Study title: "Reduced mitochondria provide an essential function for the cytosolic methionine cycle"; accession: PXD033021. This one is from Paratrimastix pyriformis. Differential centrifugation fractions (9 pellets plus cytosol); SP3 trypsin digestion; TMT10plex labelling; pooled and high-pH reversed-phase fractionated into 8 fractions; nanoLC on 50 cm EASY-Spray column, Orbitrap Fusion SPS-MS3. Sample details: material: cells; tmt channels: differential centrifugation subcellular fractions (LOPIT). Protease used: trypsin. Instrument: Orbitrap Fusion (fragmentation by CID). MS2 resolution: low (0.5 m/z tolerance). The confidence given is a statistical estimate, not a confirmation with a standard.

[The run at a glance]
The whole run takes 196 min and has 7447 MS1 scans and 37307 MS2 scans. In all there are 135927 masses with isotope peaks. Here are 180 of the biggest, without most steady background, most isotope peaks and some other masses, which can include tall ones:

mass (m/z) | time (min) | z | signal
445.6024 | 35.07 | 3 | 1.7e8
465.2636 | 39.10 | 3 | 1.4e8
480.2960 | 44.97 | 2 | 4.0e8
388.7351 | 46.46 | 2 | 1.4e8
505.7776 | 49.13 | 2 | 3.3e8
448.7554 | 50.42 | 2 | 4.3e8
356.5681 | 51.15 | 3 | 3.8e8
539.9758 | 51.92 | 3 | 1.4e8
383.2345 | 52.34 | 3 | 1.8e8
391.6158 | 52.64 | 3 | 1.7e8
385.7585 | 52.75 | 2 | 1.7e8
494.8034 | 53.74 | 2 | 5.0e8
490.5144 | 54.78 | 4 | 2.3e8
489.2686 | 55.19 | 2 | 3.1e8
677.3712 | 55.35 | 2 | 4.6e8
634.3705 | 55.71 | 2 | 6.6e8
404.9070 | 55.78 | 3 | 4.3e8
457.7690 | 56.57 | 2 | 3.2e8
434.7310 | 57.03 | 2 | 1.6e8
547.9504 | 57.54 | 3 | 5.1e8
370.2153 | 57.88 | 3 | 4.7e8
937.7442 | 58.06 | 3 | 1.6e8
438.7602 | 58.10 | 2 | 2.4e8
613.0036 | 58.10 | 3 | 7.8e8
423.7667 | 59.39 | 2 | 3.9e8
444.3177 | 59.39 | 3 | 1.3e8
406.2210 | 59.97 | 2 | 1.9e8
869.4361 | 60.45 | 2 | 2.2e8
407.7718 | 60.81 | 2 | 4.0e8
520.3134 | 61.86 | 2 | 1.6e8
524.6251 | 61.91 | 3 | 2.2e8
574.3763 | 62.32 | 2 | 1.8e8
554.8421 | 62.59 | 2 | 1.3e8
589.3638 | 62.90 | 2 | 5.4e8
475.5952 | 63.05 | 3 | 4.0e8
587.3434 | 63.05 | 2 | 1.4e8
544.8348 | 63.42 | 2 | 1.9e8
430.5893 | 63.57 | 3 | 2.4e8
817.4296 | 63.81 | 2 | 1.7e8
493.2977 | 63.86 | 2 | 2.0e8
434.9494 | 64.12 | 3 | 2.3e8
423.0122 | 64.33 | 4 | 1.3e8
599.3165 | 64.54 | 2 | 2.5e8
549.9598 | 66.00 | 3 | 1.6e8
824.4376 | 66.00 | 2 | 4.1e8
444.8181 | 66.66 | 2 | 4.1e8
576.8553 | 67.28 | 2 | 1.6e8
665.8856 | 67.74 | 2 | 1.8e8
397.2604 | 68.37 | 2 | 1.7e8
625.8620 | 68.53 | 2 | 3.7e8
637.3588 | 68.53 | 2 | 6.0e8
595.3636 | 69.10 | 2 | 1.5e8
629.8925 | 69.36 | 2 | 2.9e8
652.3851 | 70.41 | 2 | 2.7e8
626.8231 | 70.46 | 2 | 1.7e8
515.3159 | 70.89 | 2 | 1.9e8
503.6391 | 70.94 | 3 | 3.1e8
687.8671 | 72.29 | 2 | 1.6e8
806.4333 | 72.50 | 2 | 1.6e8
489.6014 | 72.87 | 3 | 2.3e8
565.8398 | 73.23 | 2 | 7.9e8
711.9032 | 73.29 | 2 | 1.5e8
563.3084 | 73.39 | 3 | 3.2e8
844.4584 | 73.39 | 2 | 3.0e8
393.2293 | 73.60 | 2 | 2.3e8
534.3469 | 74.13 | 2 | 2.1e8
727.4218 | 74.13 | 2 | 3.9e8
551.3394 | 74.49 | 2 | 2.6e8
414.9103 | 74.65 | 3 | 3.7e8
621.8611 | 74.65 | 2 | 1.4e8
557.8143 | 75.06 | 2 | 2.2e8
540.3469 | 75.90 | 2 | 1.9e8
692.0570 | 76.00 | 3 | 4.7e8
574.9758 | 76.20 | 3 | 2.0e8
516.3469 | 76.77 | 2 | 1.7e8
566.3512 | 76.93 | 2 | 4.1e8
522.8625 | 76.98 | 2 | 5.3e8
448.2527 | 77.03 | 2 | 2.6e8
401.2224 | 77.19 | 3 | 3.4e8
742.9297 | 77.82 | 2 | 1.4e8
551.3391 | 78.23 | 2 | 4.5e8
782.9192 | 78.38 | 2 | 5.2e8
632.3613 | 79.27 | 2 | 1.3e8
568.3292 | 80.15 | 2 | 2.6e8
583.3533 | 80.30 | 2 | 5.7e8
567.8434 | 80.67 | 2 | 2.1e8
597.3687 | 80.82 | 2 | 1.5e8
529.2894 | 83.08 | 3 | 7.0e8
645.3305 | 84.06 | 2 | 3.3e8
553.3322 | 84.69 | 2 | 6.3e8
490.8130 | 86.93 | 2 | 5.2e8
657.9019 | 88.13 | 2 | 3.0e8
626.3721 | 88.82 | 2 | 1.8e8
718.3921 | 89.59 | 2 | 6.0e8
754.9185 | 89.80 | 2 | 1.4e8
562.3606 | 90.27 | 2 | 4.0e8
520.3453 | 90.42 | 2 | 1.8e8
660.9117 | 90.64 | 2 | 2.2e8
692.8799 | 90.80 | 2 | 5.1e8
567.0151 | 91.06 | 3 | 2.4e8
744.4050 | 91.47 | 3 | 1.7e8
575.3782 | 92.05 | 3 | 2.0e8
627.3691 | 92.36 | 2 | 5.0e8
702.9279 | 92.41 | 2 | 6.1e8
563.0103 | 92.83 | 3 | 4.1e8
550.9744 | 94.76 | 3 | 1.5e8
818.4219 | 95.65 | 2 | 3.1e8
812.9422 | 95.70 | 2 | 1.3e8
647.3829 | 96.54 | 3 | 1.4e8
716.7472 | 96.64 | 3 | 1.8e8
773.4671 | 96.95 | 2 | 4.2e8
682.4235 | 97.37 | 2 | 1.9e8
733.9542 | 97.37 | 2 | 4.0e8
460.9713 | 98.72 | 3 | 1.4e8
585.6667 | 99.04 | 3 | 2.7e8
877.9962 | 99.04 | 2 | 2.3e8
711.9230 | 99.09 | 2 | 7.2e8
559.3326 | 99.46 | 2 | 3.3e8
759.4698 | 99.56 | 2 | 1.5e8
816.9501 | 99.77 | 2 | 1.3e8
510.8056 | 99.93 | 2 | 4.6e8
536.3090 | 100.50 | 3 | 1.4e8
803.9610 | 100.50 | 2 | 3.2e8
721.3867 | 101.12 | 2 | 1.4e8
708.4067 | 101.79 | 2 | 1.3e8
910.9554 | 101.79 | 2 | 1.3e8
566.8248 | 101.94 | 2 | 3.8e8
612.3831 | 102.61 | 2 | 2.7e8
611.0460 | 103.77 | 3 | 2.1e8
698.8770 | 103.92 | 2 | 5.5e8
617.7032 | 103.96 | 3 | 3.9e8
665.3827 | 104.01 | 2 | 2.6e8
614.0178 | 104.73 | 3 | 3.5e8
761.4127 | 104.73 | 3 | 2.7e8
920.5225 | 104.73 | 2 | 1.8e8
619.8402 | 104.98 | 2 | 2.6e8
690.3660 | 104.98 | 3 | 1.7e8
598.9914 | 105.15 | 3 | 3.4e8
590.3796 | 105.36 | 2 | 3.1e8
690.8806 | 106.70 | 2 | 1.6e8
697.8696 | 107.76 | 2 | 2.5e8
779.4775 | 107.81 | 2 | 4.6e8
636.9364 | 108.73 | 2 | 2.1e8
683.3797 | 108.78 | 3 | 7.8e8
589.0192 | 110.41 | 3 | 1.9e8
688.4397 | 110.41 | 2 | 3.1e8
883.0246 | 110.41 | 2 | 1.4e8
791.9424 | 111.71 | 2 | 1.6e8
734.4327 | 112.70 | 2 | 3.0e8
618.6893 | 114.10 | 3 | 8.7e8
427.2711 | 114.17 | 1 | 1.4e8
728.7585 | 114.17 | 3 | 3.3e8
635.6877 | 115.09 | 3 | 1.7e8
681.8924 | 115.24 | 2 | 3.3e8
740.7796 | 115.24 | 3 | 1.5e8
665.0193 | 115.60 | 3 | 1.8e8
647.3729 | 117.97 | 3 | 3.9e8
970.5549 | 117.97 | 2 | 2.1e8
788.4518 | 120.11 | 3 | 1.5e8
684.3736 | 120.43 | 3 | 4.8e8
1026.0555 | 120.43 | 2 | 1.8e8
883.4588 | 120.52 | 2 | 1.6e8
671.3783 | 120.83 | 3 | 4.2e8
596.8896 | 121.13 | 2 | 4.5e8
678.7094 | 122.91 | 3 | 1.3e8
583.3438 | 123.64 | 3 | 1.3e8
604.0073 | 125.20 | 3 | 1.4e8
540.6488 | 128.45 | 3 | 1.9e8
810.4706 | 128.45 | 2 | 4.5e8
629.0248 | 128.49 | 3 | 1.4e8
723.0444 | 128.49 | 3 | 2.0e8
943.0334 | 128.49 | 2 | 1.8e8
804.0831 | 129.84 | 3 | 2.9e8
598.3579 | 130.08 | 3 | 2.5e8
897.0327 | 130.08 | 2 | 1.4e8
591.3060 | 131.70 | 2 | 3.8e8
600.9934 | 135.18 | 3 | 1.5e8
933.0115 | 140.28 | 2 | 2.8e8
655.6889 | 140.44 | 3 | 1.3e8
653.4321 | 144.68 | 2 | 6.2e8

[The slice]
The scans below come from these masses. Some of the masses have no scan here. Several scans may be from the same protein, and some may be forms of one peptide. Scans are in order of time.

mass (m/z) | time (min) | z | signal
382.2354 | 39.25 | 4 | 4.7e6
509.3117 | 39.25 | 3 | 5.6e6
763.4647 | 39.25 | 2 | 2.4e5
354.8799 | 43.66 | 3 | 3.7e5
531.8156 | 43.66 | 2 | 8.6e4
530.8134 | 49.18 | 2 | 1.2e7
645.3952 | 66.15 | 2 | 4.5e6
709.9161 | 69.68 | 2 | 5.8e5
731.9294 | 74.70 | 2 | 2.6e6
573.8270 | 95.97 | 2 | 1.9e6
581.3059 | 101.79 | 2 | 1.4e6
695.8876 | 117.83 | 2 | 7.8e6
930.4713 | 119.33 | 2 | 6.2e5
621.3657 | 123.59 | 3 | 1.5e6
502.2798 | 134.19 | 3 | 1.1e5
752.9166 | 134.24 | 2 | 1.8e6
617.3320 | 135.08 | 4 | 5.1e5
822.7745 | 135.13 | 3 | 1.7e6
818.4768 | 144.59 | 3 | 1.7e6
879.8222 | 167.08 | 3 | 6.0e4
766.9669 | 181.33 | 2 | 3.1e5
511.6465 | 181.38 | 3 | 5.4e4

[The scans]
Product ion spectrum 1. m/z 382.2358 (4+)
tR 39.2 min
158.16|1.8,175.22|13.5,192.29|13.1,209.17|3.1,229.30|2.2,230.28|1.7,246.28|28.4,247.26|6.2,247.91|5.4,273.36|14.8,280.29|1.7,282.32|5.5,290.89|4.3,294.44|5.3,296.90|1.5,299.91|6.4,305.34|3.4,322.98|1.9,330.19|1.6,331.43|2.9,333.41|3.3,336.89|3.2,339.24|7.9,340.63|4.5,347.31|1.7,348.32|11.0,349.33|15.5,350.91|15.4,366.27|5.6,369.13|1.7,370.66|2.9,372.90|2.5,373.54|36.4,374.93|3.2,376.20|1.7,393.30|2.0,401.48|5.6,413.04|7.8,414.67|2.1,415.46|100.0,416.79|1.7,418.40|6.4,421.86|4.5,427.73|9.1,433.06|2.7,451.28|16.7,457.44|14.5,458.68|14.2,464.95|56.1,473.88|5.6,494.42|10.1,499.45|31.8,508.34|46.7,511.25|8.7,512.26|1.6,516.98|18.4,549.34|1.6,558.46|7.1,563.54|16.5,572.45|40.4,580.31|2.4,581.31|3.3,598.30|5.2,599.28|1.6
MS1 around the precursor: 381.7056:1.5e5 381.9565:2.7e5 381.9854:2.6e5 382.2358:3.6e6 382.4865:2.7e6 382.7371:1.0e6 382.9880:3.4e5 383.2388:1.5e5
Fragment ions:
mz,ion
175.22,y1
192.29,y3²⁺
246.28,y2
299.91,y5²⁺
349.33,y6²⁺
350.91,b2²⁺
415.46,b3²⁺
427.73,b7³⁺
464.95,b4²⁺
499.45,b5-H2O²⁺
508.34,b5²⁺
511.25,y4
512.26,y4 13C
563.54,b6-H2O²⁺
572.45,b6²⁺
598.30,y5
599.28,y5 13C
Peptide call: (tmt)-K(tmt)IEVSQHAR
ID confidence: very strong
Source protein: Large subunit ribosomal protein L37A (PAPYR_6528, A0ABQ9YMS9)

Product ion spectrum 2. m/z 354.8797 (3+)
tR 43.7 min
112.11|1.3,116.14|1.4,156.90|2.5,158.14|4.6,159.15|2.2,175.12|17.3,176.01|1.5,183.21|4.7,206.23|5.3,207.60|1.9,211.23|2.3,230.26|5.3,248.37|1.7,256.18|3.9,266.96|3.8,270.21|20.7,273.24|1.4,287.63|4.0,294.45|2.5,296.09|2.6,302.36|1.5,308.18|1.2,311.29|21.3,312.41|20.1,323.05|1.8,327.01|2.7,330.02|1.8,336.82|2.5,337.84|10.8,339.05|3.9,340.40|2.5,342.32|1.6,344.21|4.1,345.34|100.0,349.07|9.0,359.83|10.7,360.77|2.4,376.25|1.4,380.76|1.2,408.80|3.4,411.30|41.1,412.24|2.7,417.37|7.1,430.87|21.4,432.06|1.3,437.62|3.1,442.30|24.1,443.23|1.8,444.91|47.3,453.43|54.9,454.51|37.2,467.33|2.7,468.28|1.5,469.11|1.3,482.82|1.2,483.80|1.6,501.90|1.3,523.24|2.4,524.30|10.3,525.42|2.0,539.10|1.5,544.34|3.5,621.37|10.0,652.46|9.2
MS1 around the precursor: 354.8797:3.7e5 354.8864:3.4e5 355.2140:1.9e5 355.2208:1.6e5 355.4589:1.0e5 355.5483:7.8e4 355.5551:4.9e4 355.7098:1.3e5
Fragment ions:
mz,ion
158.14,y1-NH3
175.12,y1
270.21,b3²⁺
311.29,y5²⁺
345.34,b1
349.07,prec-H2O³⁺
359.83,y6²⁺
411.30,y3
412.24,y3 13C
442.30,b2
443.23,b2 13C
444.91,b6²⁺
524.30,y4
525.42,y4 13C
621.37,y5
652.46,b4
Peptide call: (tmt)-DPPIVHR
ID confidence: very strong
Source protein: Serine/threonine-protein kinase prpf4B (PAPYR_5078, A0ABQ8UIG8)

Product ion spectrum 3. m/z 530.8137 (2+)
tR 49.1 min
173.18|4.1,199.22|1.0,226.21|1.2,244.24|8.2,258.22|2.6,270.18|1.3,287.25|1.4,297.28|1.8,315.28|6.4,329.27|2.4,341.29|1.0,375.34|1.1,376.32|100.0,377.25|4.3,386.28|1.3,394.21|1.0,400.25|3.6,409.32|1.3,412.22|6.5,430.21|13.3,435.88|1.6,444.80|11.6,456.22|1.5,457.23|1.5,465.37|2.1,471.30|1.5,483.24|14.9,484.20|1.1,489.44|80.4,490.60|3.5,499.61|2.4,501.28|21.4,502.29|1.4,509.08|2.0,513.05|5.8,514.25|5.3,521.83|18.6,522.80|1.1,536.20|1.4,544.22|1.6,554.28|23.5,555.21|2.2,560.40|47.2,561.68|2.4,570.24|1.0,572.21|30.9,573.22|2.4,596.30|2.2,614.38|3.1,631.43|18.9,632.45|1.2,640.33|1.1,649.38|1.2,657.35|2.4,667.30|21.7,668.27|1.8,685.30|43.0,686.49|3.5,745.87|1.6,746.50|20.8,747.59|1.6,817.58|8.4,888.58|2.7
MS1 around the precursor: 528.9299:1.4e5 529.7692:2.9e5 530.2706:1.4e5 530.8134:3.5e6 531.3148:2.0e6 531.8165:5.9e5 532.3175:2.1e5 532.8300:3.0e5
Fragment ions:
mz,ion
173.18,b2
244.24,b3
315.28,b4
376.32,y1
377.25,y1 13C
400.25,y6-H2O²⁺
412.22,b5-H2O
430.21,b5
444.80,y7²⁺
483.24,b6-H2O
484.20,b6-H2O 13C
489.44,y2
490.60,y2 13C
501.28,b6
502.29,b6 13C
521.83,prec-H2O²⁺
554.28,b7-H2O
555.21,b7-H2O 13C
560.40,y3
572.21,b7
573.22,b7 13C
614.38,y4-NH3
631.43,y4
632.45,y4 13C
657.35,a8
667.30,b8-H2O
668.27,b8-H2O 13C
685.30,b8
686.49,b8 13C
746.50,y5
747.59,y5 13C
817.58,y6
888.58,y7
Peptide call: TAAADAALK(tmt)
ID confidence: very strong
Source protein: Protein ARV (PAPYR_5407, A0ABQ8UI20)

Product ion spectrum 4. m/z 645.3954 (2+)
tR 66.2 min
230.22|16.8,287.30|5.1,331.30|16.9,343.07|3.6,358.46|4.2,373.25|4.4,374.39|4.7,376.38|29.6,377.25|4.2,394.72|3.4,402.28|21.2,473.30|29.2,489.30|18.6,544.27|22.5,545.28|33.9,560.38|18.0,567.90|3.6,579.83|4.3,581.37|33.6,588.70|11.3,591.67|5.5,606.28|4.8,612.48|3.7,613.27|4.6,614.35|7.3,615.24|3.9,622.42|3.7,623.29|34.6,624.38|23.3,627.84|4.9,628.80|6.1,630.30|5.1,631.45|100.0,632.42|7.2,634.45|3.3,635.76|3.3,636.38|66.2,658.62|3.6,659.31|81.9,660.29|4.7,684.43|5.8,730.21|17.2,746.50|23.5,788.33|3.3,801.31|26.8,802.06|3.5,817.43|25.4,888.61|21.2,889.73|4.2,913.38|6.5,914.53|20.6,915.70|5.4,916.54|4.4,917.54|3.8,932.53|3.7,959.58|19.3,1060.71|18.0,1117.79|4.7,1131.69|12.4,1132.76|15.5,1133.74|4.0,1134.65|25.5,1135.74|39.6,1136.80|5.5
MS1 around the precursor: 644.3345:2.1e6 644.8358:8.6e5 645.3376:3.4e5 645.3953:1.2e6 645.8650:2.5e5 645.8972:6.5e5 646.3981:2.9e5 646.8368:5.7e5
Against scan 3, this peptide measures about 229.16 Da heavier. Recurring here: scan 3's y1, y2, y3, y4, y5, y6 and y7. Shifted by that mass: scan 3's b2 to 402.28, b3 to 473.30, b4 to 544.27, b5 to 659.31, b6 to 730.21.
Fragment ions:
mz,ion
331.30,b1
376.38,y1
377.25,y1 13C
402.28,b2
473.30,b3
489.30,y2
544.27,b4
560.38,y3
614.35,y4-NH3
615.24,y4-NH3 13C
631.45,y4
632.42,y4 13C
636.38,prec-H2O²⁺
659.31,b5
660.29,b5 13C
730.21,b6
746.50,y5
801.31,b7
817.43,y6
888.61,y7
889.73,y7 13C
914.53,b8
915.70,b8 13C
959.58,y8
Peptide call: (tmt)-TAAADAALK(tmt)
ID confidence: very strong
Source protein: Protein ARV (PAPYR_5407, A0ABQ8UI20)

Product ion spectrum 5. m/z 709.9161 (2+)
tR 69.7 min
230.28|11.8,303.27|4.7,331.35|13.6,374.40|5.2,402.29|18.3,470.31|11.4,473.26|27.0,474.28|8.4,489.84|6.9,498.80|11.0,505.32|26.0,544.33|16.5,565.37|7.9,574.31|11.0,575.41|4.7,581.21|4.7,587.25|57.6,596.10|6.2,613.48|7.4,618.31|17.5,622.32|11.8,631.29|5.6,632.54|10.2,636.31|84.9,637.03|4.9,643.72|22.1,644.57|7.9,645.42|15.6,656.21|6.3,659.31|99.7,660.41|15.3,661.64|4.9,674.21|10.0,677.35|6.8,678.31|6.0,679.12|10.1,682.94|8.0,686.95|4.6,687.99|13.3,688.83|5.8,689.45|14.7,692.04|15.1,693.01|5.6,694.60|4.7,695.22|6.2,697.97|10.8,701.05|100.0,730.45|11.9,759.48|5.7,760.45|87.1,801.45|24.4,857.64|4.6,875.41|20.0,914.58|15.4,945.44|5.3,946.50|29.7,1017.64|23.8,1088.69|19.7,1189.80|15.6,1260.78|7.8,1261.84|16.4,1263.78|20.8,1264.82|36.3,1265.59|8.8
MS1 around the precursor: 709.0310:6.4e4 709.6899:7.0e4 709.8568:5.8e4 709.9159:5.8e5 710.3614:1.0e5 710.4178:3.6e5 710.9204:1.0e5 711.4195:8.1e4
Against scan 4, the neutral mass is about 129.04 Da heavier. Recurring here: scan 4's b1, b2, b3, b4, b5, b6, b7 and b8. Moved by the same mass: scan 4's y1 to 505.32 (y2 here), y2 to 618.31 (y3 here), y3 to 689.45 (y4 here), y4 to 760.45 (y5 here), y5 to 875.41 (y6 here).
Fragment ions:
mz,ion
303.27,a1
331.35,b1
374.40,a2
402.29,b2
473.26,b3
474.28,b3 13C
505.32,y2
544.33,b4
618.31,y3
631.29,a5
636.31,b9²⁺
659.31,b5
660.41,b5 13C
689.45,y4
701.05,prec-H2O²⁺
730.45,b6
760.45,y5
801.45,b7
857.64,y6-H2O
875.41,y6
914.58,b8
946.50,y7
1017.64,y8
1088.69,y9
Peptide call: (tmt)-TAAADAALK(tmt)E
ID confidence: very strong
Source protein: Protein ARV (PAPYR_5407, A0ABQ8UI20)

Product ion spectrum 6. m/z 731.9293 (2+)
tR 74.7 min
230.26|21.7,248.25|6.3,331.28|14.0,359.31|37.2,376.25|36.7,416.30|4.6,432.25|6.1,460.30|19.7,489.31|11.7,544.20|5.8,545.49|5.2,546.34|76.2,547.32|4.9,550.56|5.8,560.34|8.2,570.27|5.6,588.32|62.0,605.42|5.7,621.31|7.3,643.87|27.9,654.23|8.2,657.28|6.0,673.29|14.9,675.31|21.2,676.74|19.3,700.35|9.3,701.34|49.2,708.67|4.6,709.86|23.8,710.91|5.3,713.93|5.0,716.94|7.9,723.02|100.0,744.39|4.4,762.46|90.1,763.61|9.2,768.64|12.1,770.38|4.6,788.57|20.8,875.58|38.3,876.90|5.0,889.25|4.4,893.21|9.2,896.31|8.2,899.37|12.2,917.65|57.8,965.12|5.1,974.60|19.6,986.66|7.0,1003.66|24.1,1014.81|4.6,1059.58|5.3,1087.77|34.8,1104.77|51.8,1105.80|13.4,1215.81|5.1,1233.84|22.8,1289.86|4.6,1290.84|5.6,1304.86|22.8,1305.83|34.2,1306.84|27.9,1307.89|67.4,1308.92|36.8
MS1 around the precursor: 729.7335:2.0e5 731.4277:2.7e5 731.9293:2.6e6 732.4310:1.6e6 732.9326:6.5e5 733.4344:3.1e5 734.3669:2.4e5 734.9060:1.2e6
Fragment ions:
mz,ion
331.28,a1
359.31,b1
376.25,y1
432.25,a2
460.30,b2
489.31,y2
546.34,y3
547.32,y3 13C
560.34,a3
570.27,b3-H2O
588.32,b3
675.31,y4
701.34,b4
723.02,prec-H2O²⁺
744.39,y5-H2O
762.46,y5
763.61,y5 13C
770.38,b5-H2O
788.57,b5
875.58,y6
899.37,b6-H2O
917.65,b6
974.60,b7
986.66,y7-NH3
1003.66,y7
1059.58,a8
1087.77,b8
1104.77,y8
1105.80,y8 13C
Peptide call: (tmt)-ETQISEGLK(tmt)
ID confidence: very strong
Source protein: Vacuolar sorting protein 39/Transforming growth factor beta receptor-associated domain-containing protein (PAPYR_924, A0ABQ8UZT7)

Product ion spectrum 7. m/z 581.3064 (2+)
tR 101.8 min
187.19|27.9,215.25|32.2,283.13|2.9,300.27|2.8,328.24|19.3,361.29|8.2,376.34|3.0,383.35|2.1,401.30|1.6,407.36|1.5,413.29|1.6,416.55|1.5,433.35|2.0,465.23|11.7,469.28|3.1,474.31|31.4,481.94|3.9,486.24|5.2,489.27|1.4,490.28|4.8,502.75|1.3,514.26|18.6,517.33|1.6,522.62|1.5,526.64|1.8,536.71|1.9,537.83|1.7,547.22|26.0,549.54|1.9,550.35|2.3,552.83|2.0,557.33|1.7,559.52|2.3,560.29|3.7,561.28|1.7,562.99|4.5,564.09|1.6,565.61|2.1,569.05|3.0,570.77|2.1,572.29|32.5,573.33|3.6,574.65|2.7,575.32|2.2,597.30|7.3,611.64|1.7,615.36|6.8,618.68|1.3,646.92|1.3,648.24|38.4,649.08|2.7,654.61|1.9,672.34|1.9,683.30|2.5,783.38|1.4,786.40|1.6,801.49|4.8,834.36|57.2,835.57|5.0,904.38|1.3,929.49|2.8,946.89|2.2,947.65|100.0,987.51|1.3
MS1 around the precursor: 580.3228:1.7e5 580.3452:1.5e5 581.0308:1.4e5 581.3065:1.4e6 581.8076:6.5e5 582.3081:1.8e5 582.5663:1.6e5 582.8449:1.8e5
Fragment ions:
mz,ion
187.19,a2
215.25,b2
300.27,a3
328.24,b3
361.29,y2
465.23,y7-H2O²⁺
474.31,y7²⁺
486.24,a4
490.28,y3
514.26,b4
547.22,y4
572.29,prec-H2O²⁺
597.30,b5-H2O
615.36,b5
648.24,y5
649.08,y5 13C
801.49,b7
834.36,y6
929.49,y7-H2O
947.65,y7
Peptide call: TILWTGEWR
ID confidence: very strong
Source protein: Protein ARV (PAPYR_5407, A0ABQ8UI20)

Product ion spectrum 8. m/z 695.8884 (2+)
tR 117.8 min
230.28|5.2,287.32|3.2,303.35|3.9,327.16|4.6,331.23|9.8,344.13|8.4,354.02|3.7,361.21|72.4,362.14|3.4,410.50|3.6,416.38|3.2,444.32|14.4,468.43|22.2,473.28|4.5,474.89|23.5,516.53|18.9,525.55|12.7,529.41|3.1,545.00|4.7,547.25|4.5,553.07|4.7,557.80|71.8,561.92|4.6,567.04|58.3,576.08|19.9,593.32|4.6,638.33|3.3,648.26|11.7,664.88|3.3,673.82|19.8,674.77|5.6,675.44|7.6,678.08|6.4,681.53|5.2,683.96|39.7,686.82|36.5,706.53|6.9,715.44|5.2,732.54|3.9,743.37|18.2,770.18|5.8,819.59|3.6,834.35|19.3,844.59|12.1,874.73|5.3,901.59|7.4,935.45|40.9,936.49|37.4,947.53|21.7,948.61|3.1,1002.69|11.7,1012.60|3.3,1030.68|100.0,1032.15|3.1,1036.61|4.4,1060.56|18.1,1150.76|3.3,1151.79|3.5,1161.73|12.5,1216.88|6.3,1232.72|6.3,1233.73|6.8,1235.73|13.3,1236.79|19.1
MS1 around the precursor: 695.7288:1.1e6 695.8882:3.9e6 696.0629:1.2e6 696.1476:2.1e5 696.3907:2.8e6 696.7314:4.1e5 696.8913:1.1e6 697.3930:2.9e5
Compared with scan 7, this peptide measures about 229.16 Da heavier. The peaks in common include that scan's y2, y4, y5, y6 and y7. Shifted by that mass: that scan's b2 to 444.32, b4 to 743.37, b5 to 844.59, b7 to 1030.68.
Fragment ions:
mz,ion
303.35,a1
331.23,b1
344.13,y2-NH3
361.21,y2
362.14,y2 13C
416.38,a2
444.32,b2
473.28,y3-NH3
547.25,y4
648.26,y5
686.82,prec-H2O²⁺
715.44,a4
743.37,b4
834.35,y6
844.59,b5
901.59,b6
947.53,y7
948.61,y7 13C
1002.69,a7
1012.60,b7-H2O
1030.68,b7
1060.56,y8
Peptide call: (tmt)-TILWTGEWR
ID confidence: very strong
Source protein: Protein ARV (PAPYR_5407, A0ABQ8UI20)

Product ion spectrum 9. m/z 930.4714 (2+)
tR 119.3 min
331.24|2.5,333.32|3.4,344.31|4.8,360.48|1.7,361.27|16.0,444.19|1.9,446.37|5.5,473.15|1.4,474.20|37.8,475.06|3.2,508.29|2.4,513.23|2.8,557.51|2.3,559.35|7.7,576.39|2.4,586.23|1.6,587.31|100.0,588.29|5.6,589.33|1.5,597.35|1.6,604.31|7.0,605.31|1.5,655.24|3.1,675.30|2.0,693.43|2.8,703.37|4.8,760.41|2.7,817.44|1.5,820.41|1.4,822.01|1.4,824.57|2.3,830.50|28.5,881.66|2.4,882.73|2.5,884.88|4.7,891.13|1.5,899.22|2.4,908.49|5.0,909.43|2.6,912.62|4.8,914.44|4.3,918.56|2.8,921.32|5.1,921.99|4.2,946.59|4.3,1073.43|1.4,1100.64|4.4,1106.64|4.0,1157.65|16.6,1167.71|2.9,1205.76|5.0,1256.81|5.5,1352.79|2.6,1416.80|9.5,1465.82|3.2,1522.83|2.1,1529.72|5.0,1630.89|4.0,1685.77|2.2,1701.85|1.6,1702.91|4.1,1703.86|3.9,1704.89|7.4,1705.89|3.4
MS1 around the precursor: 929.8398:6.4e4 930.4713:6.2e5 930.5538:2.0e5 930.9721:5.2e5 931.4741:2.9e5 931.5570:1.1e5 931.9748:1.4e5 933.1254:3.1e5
Fragment ions:
mz,ion
331.24,b1
508.29,y4
576.39,a3
587.31,b3-NH3
588.29,b3-NH3 13C
604.31,b3
605.31,b3 13C
703.37,b4
760.41,b5
817.44,b6
914.44,y7
918.56,a7
946.59,b7
1100.64,y9
1106.64,b8
1157.65,y10
1205.76,b9
1256.81,y11
1352.79,b10
1416.80,y12
1465.82,b11
1522.83,b12
1529.72,y13
1685.77,b13
Peptide call: (tmt)-TLC(cam)VGGEC(cam)VFLGYR
ID confidence: very strong
Source protein: Vacuolar sorting protein 39/Transforming growth factor beta receptor-associated domain-containing protein (PAPYR_924, A0ABQ8UZT7)

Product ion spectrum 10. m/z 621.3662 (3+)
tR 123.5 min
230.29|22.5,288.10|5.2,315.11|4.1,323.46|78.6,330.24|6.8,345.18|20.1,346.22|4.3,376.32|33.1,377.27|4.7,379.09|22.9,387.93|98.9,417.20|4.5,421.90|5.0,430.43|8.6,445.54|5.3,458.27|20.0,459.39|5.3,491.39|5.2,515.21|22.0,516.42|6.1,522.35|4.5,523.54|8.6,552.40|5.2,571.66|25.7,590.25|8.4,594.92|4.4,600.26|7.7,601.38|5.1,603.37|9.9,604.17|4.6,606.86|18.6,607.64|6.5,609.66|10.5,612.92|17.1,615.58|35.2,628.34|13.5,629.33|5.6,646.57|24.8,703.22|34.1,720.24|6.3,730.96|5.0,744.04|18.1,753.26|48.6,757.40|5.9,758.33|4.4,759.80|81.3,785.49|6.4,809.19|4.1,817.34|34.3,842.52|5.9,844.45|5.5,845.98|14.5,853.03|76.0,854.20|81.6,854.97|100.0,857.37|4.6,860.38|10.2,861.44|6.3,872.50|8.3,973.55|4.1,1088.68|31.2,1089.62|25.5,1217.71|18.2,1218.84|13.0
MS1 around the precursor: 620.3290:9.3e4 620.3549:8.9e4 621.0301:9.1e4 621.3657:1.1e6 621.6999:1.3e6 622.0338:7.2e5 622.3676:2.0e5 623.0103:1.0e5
Fragment ions:
mz,ion
323.46,y3²⁺
345.18,b1
376.32,y1
377.27,y1 13C
387.93,y4²⁺
421.90,b6-H2O²⁺
430.43,a2
445.54,y5²⁺
458.27,b2
459.39,b2 13C
552.40,y7²⁺
571.66,b3
615.58,prec-H2O³⁺
628.34,b4
629.33,b4 13C
646.57,y9²⁺
703.22,y10²⁺
744.04,b11²⁺
759.80,y11²⁺
842.52,b6-H2O
860.38,b6
861.44,b6 13C
872.50,y5-NH3
973.55,b7
1088.68,b8
1089.62,b8 13C
1217.71,b9
1218.84,b9 13C
Peptide call: (tmt)-DIIGMTLDEIRK(tmt)
ID confidence: very strong
Source protein: Protein ARV (PAPYR_5407, A0ABQ8UI20)

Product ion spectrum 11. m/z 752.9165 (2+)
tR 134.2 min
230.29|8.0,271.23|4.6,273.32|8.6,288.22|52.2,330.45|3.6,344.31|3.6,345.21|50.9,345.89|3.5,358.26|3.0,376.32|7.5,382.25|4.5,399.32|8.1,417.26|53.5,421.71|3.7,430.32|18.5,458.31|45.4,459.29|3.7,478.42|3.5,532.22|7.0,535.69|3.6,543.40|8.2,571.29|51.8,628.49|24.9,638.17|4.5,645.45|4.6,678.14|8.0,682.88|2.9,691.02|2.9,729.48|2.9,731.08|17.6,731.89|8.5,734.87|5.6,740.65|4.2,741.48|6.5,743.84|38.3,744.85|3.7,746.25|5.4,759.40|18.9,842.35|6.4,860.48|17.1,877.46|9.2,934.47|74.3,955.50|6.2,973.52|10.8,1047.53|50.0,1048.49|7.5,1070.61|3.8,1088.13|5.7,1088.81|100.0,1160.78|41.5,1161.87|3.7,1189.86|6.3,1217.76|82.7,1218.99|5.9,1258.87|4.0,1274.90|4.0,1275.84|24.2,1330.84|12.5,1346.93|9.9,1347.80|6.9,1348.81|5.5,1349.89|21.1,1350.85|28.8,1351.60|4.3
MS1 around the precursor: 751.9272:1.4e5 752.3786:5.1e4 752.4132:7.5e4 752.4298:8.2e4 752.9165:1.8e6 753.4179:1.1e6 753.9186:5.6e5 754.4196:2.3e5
Against scan 10, this peptide measures about 357.26 Da lighter. Recurring here: that scan's b1, b2, b3, b4, b6, b7 and b9.
Fragment ions:
mz,ion
271.23,y2-NH3
288.22,y2
345.21,b1
399.32,y3-H2O
417.26,y3
430.32,a2
458.31,b2
459.29,b2 13C
532.22,y4
543.40,a3
571.29,b3
628.49,b4
645.45,y5
729.48,y6-NH3
741.48,b5-H2O
743.84,prec-H2O²⁺
759.40,b5
860.48,b6
877.46,y7
934.47,y8
955.50,b7-H2O
973.52,b7
1047.53,y9
1048.49,y9 13C
1070.61,b8-H2O
1160.78,y10
1161.87,y10 13C
1217.76,b9
1330.84,b10
Peptide call: (tmt)-DIIGMTLDEIR
ID confidence: very strong
Source protein: Protein ARV (PAPYR_5407, A0ABQ8UI20)

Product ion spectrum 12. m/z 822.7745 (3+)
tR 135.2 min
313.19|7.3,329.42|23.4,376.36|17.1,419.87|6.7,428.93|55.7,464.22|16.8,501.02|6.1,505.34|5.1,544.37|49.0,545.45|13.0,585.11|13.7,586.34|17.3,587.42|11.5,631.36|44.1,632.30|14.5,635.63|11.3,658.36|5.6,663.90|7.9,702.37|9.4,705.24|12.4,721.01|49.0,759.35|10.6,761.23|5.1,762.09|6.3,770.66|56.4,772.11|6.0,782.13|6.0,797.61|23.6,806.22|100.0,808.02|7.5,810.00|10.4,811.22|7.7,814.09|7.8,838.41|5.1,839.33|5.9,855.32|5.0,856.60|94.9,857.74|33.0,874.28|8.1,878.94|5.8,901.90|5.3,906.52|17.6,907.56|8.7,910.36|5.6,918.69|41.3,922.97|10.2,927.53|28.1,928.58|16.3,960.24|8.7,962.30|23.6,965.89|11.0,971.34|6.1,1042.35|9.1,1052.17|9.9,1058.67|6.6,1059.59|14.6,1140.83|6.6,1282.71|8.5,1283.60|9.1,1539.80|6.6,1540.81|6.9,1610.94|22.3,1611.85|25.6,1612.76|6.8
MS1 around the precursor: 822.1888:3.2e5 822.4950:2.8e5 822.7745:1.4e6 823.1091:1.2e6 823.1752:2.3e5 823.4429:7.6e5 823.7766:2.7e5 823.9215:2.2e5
Fragment ions:
mz,ion
329.42,b1
376.36,y1
428.93,y7²⁺
464.22,y8²⁺
544.37,y3
631.36,y4
632.30,y4 13C
635.63,y11²⁺
663.90,y12²⁺
702.37,b4 or y5
721.01,b11²⁺
759.35,b5 or y6
770.66,b12²⁺
772.11,y14-H2O²⁺
806.22,b13²⁺
838.41,y7-H2O
856.60,y7
857.74,y7 13C
874.28,b15-H2O²⁺ or y16-H2O²⁺
906.52,b6
907.56,b6 13C
918.69,b16²⁺
927.53,y8
928.58,y8 13C
962.30,b17²⁺
1140.83,b8
1539.80,b12
1540.81,b12 13C
1610.94,b13
1611.85,b13 13C
Peptide call: (tmt)-VPFEGFSFGNEVAPGASPAK(tmt)
ID confidence: very strong
Source protein: Vacuolar sorting protein 39/Transforming growth factor beta receptor-associated domain-containing protein (PAPYR_924, A0ABQ8UZT7)

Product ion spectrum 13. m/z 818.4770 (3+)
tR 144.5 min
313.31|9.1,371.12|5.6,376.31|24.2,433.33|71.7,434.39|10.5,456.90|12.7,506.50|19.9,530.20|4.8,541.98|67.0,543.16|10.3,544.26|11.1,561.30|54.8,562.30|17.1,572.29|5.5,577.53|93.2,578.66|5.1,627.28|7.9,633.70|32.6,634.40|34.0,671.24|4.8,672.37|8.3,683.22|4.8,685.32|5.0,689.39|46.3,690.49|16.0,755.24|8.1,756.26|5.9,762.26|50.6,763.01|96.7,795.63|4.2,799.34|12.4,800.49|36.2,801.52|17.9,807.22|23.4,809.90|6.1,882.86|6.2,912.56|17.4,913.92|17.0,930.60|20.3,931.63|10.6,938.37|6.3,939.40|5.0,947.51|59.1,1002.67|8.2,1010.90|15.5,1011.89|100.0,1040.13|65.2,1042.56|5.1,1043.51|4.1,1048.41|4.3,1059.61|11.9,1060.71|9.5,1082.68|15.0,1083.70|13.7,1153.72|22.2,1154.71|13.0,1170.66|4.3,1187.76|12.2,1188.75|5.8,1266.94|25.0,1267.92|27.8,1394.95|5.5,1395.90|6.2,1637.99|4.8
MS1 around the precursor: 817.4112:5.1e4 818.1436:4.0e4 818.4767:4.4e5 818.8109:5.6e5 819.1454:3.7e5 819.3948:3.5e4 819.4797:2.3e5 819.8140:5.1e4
Fragment ions:
mz,ion
376.31,y1
433.33,y2
434.39,y2 13C
456.90,b6²⁺ or y6-H2O²⁺
506.50,b7²⁺
530.20,y7²⁺
541.98,b8²⁺
561.30,y3
562.30,y3 13C
572.29,b3
577.53,b9²⁺
633.70,b10²⁺
672.37,y4-NH3
685.32,b4
689.39,y4
690.49,y4 13C
762.26,b12²⁺
795.63,b5-H2O
800.49,y5-NH3
801.52,y5-NH3 13C
912.56,b6
930.60,y6
931.63,y6 13C
947.51,b15²⁺
1010.90,b16²⁺
1042.56,y7-NH3
1043.51,y7-NH3 13C
1059.61,y7
1060.71,y7 13C
1082.68,b8
1153.72,b9
1154.71,b9 13C
1170.66,y8-NH3
1187.76,y8
1188.75,y8 13C
1266.94,b10
1394.95,b11
Peptide call: (tmt)-VQDLQVVAAIQELQQQGK(tmt)
ID confidence: very strong
Source protein: Serine/threonine-protein kinase prpf4B (PAPYR_5078, A0ABQ8UIG8)

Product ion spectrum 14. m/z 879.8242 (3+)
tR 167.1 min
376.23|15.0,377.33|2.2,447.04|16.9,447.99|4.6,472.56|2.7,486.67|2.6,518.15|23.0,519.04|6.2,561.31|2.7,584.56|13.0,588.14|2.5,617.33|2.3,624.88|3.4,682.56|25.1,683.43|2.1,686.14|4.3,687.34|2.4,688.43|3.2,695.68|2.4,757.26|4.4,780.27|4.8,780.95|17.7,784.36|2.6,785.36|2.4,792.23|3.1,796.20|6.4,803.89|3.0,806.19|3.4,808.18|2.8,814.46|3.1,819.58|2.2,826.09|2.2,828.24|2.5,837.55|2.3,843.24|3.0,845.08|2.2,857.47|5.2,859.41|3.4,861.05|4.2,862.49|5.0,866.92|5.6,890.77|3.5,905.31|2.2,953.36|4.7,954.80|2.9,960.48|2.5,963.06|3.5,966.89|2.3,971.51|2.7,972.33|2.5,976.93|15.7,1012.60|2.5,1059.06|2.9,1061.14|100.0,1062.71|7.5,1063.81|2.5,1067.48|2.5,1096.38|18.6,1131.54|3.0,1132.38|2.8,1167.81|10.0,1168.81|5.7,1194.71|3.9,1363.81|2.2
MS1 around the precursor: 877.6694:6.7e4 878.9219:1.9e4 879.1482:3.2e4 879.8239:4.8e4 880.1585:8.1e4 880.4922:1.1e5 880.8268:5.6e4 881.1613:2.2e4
Fragment ions:
mz,ion
376.23,y1
377.33,y1 13C
447.04,b4
447.99,b4 13C
518.15,b5
519.04,b5 13C
584.56,y9²⁺
617.33,y3
682.56,y11²⁺
688.43,y4
780.95,y13²⁺
857.47,y6-NH3
971.51,y7
976.93,y17²⁺
1096.38,y20²⁺
1167.81,y9
1168.81,y9 13C
1363.81,y11
Peptide call: (ac)-M(ox)DAAAPAPVPVPVPVPVPDAAQLK(tmt)
ID confidence: strong
Source protein: Uncharacterized protein (PAPYR_767, A0ABQ8V105)

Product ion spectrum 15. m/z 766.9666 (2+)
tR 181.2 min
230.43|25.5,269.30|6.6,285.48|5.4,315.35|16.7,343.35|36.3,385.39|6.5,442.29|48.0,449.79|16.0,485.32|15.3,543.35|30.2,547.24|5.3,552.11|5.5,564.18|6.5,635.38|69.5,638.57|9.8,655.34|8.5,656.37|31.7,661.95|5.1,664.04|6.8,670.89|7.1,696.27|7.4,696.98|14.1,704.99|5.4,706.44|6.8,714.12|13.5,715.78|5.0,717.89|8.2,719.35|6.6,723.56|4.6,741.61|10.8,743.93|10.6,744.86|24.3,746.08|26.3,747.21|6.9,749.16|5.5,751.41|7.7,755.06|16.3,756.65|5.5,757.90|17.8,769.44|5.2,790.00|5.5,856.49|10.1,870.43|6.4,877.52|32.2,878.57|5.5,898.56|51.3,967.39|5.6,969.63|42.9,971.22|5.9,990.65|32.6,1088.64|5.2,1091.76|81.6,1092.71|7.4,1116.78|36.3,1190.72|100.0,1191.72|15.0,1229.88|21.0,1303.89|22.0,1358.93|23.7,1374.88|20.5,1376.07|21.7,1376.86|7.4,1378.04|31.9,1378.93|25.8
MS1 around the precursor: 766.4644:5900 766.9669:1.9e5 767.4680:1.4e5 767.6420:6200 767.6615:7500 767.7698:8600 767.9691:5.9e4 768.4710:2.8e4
Fragment ions:
mz,ion
315.35,a1
343.35,b1
442.29,b2
543.35,b3
547.24,y4-NH3
564.18,y4
635.38,y5
638.57,b4-H2O
656.37,b4
741.61,a5
751.41,b5-H2O
757.90,prec-H2O²⁺
769.44,b5
877.52,y7
878.57,y7 13C
898.56,b6
969.63,b7
990.65,y8
1088.64,a8
1091.76,y9
1092.71,y9 13C
1116.78,b8
1190.72,y10
1191.72,y10 13C
1229.88,b9
1358.93,b10
Peptide call: (tmt)-LVTLLEAFIER
ID confidence: very strong
Source protein: Serine/threonine-protein kinase prpf4B (PAPYR_5078, A0ABQ8UIG8)

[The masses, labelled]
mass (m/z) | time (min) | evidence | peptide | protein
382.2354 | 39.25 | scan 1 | (tmt)-K(tmt)IEVSQHAR | Large subunit ribosomal protein L37A (A0ABQ9YMS9)
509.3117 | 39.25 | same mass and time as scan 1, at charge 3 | (tmt)-K(tmt)IEVSQHAR | Large subunit ribosomal protein L37A (A0ABQ9YMS9)
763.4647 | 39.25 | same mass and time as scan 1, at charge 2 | (tmt)-K(tmt)IEVSQHAR | Large subunit ribosomal protein L37A (A0ABQ9YMS9)
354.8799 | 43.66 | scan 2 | (tmt)-DPPIVHR | Serine/threonine-protein kinase prpf4B (A0ABQ8UIG8)
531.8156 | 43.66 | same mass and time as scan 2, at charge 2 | (tmt)-DPPIVHR | Serine/threonine-protein kinase prpf4B (A0ABQ8UIG8)
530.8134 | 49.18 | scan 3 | TAAADAALK(tmt) | Protein ARV (A0ABQ8UI20)
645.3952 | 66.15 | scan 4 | (tmt)-TAAADAALK(tmt) | Protein ARV (A0ABQ8UI20)
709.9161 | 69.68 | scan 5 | (tmt)-TAAADAALK(tmt)E | Protein ARV (A0ABQ8UI20)
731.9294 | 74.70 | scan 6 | (tmt)-ETQISEGLK(tmt) | Vacuolar sorting protein 39/Transforming growth factor beta receptor-associated domain-containing protein (A0ABQ8UZT7)
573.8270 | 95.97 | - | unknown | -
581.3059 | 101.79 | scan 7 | TILWTGEWR | Protein ARV (A0ABQ8UI20)
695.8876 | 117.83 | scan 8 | (tmt)-TILWTGEWR | Protein ARV (A0ABQ8UI20)
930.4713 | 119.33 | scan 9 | (tmt)-TLC(cam)VGGEC(cam)VFLGYR | Vacuolar sorting protein 39/Transforming growth factor beta receptor-associated domain-containing protein (A0ABQ8UZT7)
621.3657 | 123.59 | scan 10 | (tmt)-DIIGMTLDEIRK(tmt) | Protein ARV (A0ABQ8UI20)
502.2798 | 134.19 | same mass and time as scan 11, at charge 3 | (tmt)-DIIGMTLDEIR | Protein ARV (A0ABQ8UI20)
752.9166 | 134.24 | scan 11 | (tmt)-DIIGMTLDEIR | Protein ARV (A0ABQ8UI20)
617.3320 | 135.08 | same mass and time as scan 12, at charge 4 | (tmt)-VPFEGFSFGNEVAPGASPAK(tmt) | Vacuolar sorting protein 39/Transforming growth factor beta receptor-associated domain-containing protein (A0ABQ8UZT7)
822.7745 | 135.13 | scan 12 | (tmt)-VPFEGFSFGNEVAPGASPAK(tmt) | Vacuolar sorting protein 39/Transforming growth factor beta receptor-associated domain-containing protein (A0ABQ8UZT7)
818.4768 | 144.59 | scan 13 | (tmt)-VQDLQVVAAIQELQQQGK(tmt) | Serine/threonine-protein kinase prpf4B (A0ABQ8UIG8)
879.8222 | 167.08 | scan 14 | (ac)-M(ox)DAAAPAPVPVPVPVPVPDAAQLK(tmt) | Uncharacterized protein (A0ABQ8V105)
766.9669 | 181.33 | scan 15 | (tmt)-LVTLLEAFIER | Serine/threonine-protein kinase prpf4B (A0ABQ8UIG8)
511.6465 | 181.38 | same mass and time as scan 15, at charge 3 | (tmt)-LVTLLEAFIER | Serine/threonine-protein kinase prpf4B (A0ABQ8UIG8)

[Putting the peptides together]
- Scans 2, 13 and 15: 3 peptides of Serine/threonine-protein kinase prpf4B (PAPYR_5078, A0ABQ8UIG8). These scans cover residues 129-135, 905-922 and 1204-1214 of its 1315 residues.
- Scans 3, 4, 5, 7, 8, 10 and 11: 5 peptides of Protein ARV (PAPYR_5407, A0ABQ8UI20). These scans cover residues 414-422, 447-458 and 467-476 of its 508 residues.
- Scans 6, 9 and 12: 3 peptides of Vacuolar sorting protein 39/Transforming growth factor beta receptor-associated domain-containing protein (PAPYR_924, A0ABQ8UZT7). These scans cover residues 361-383 and 584-603 of its 1040 residues.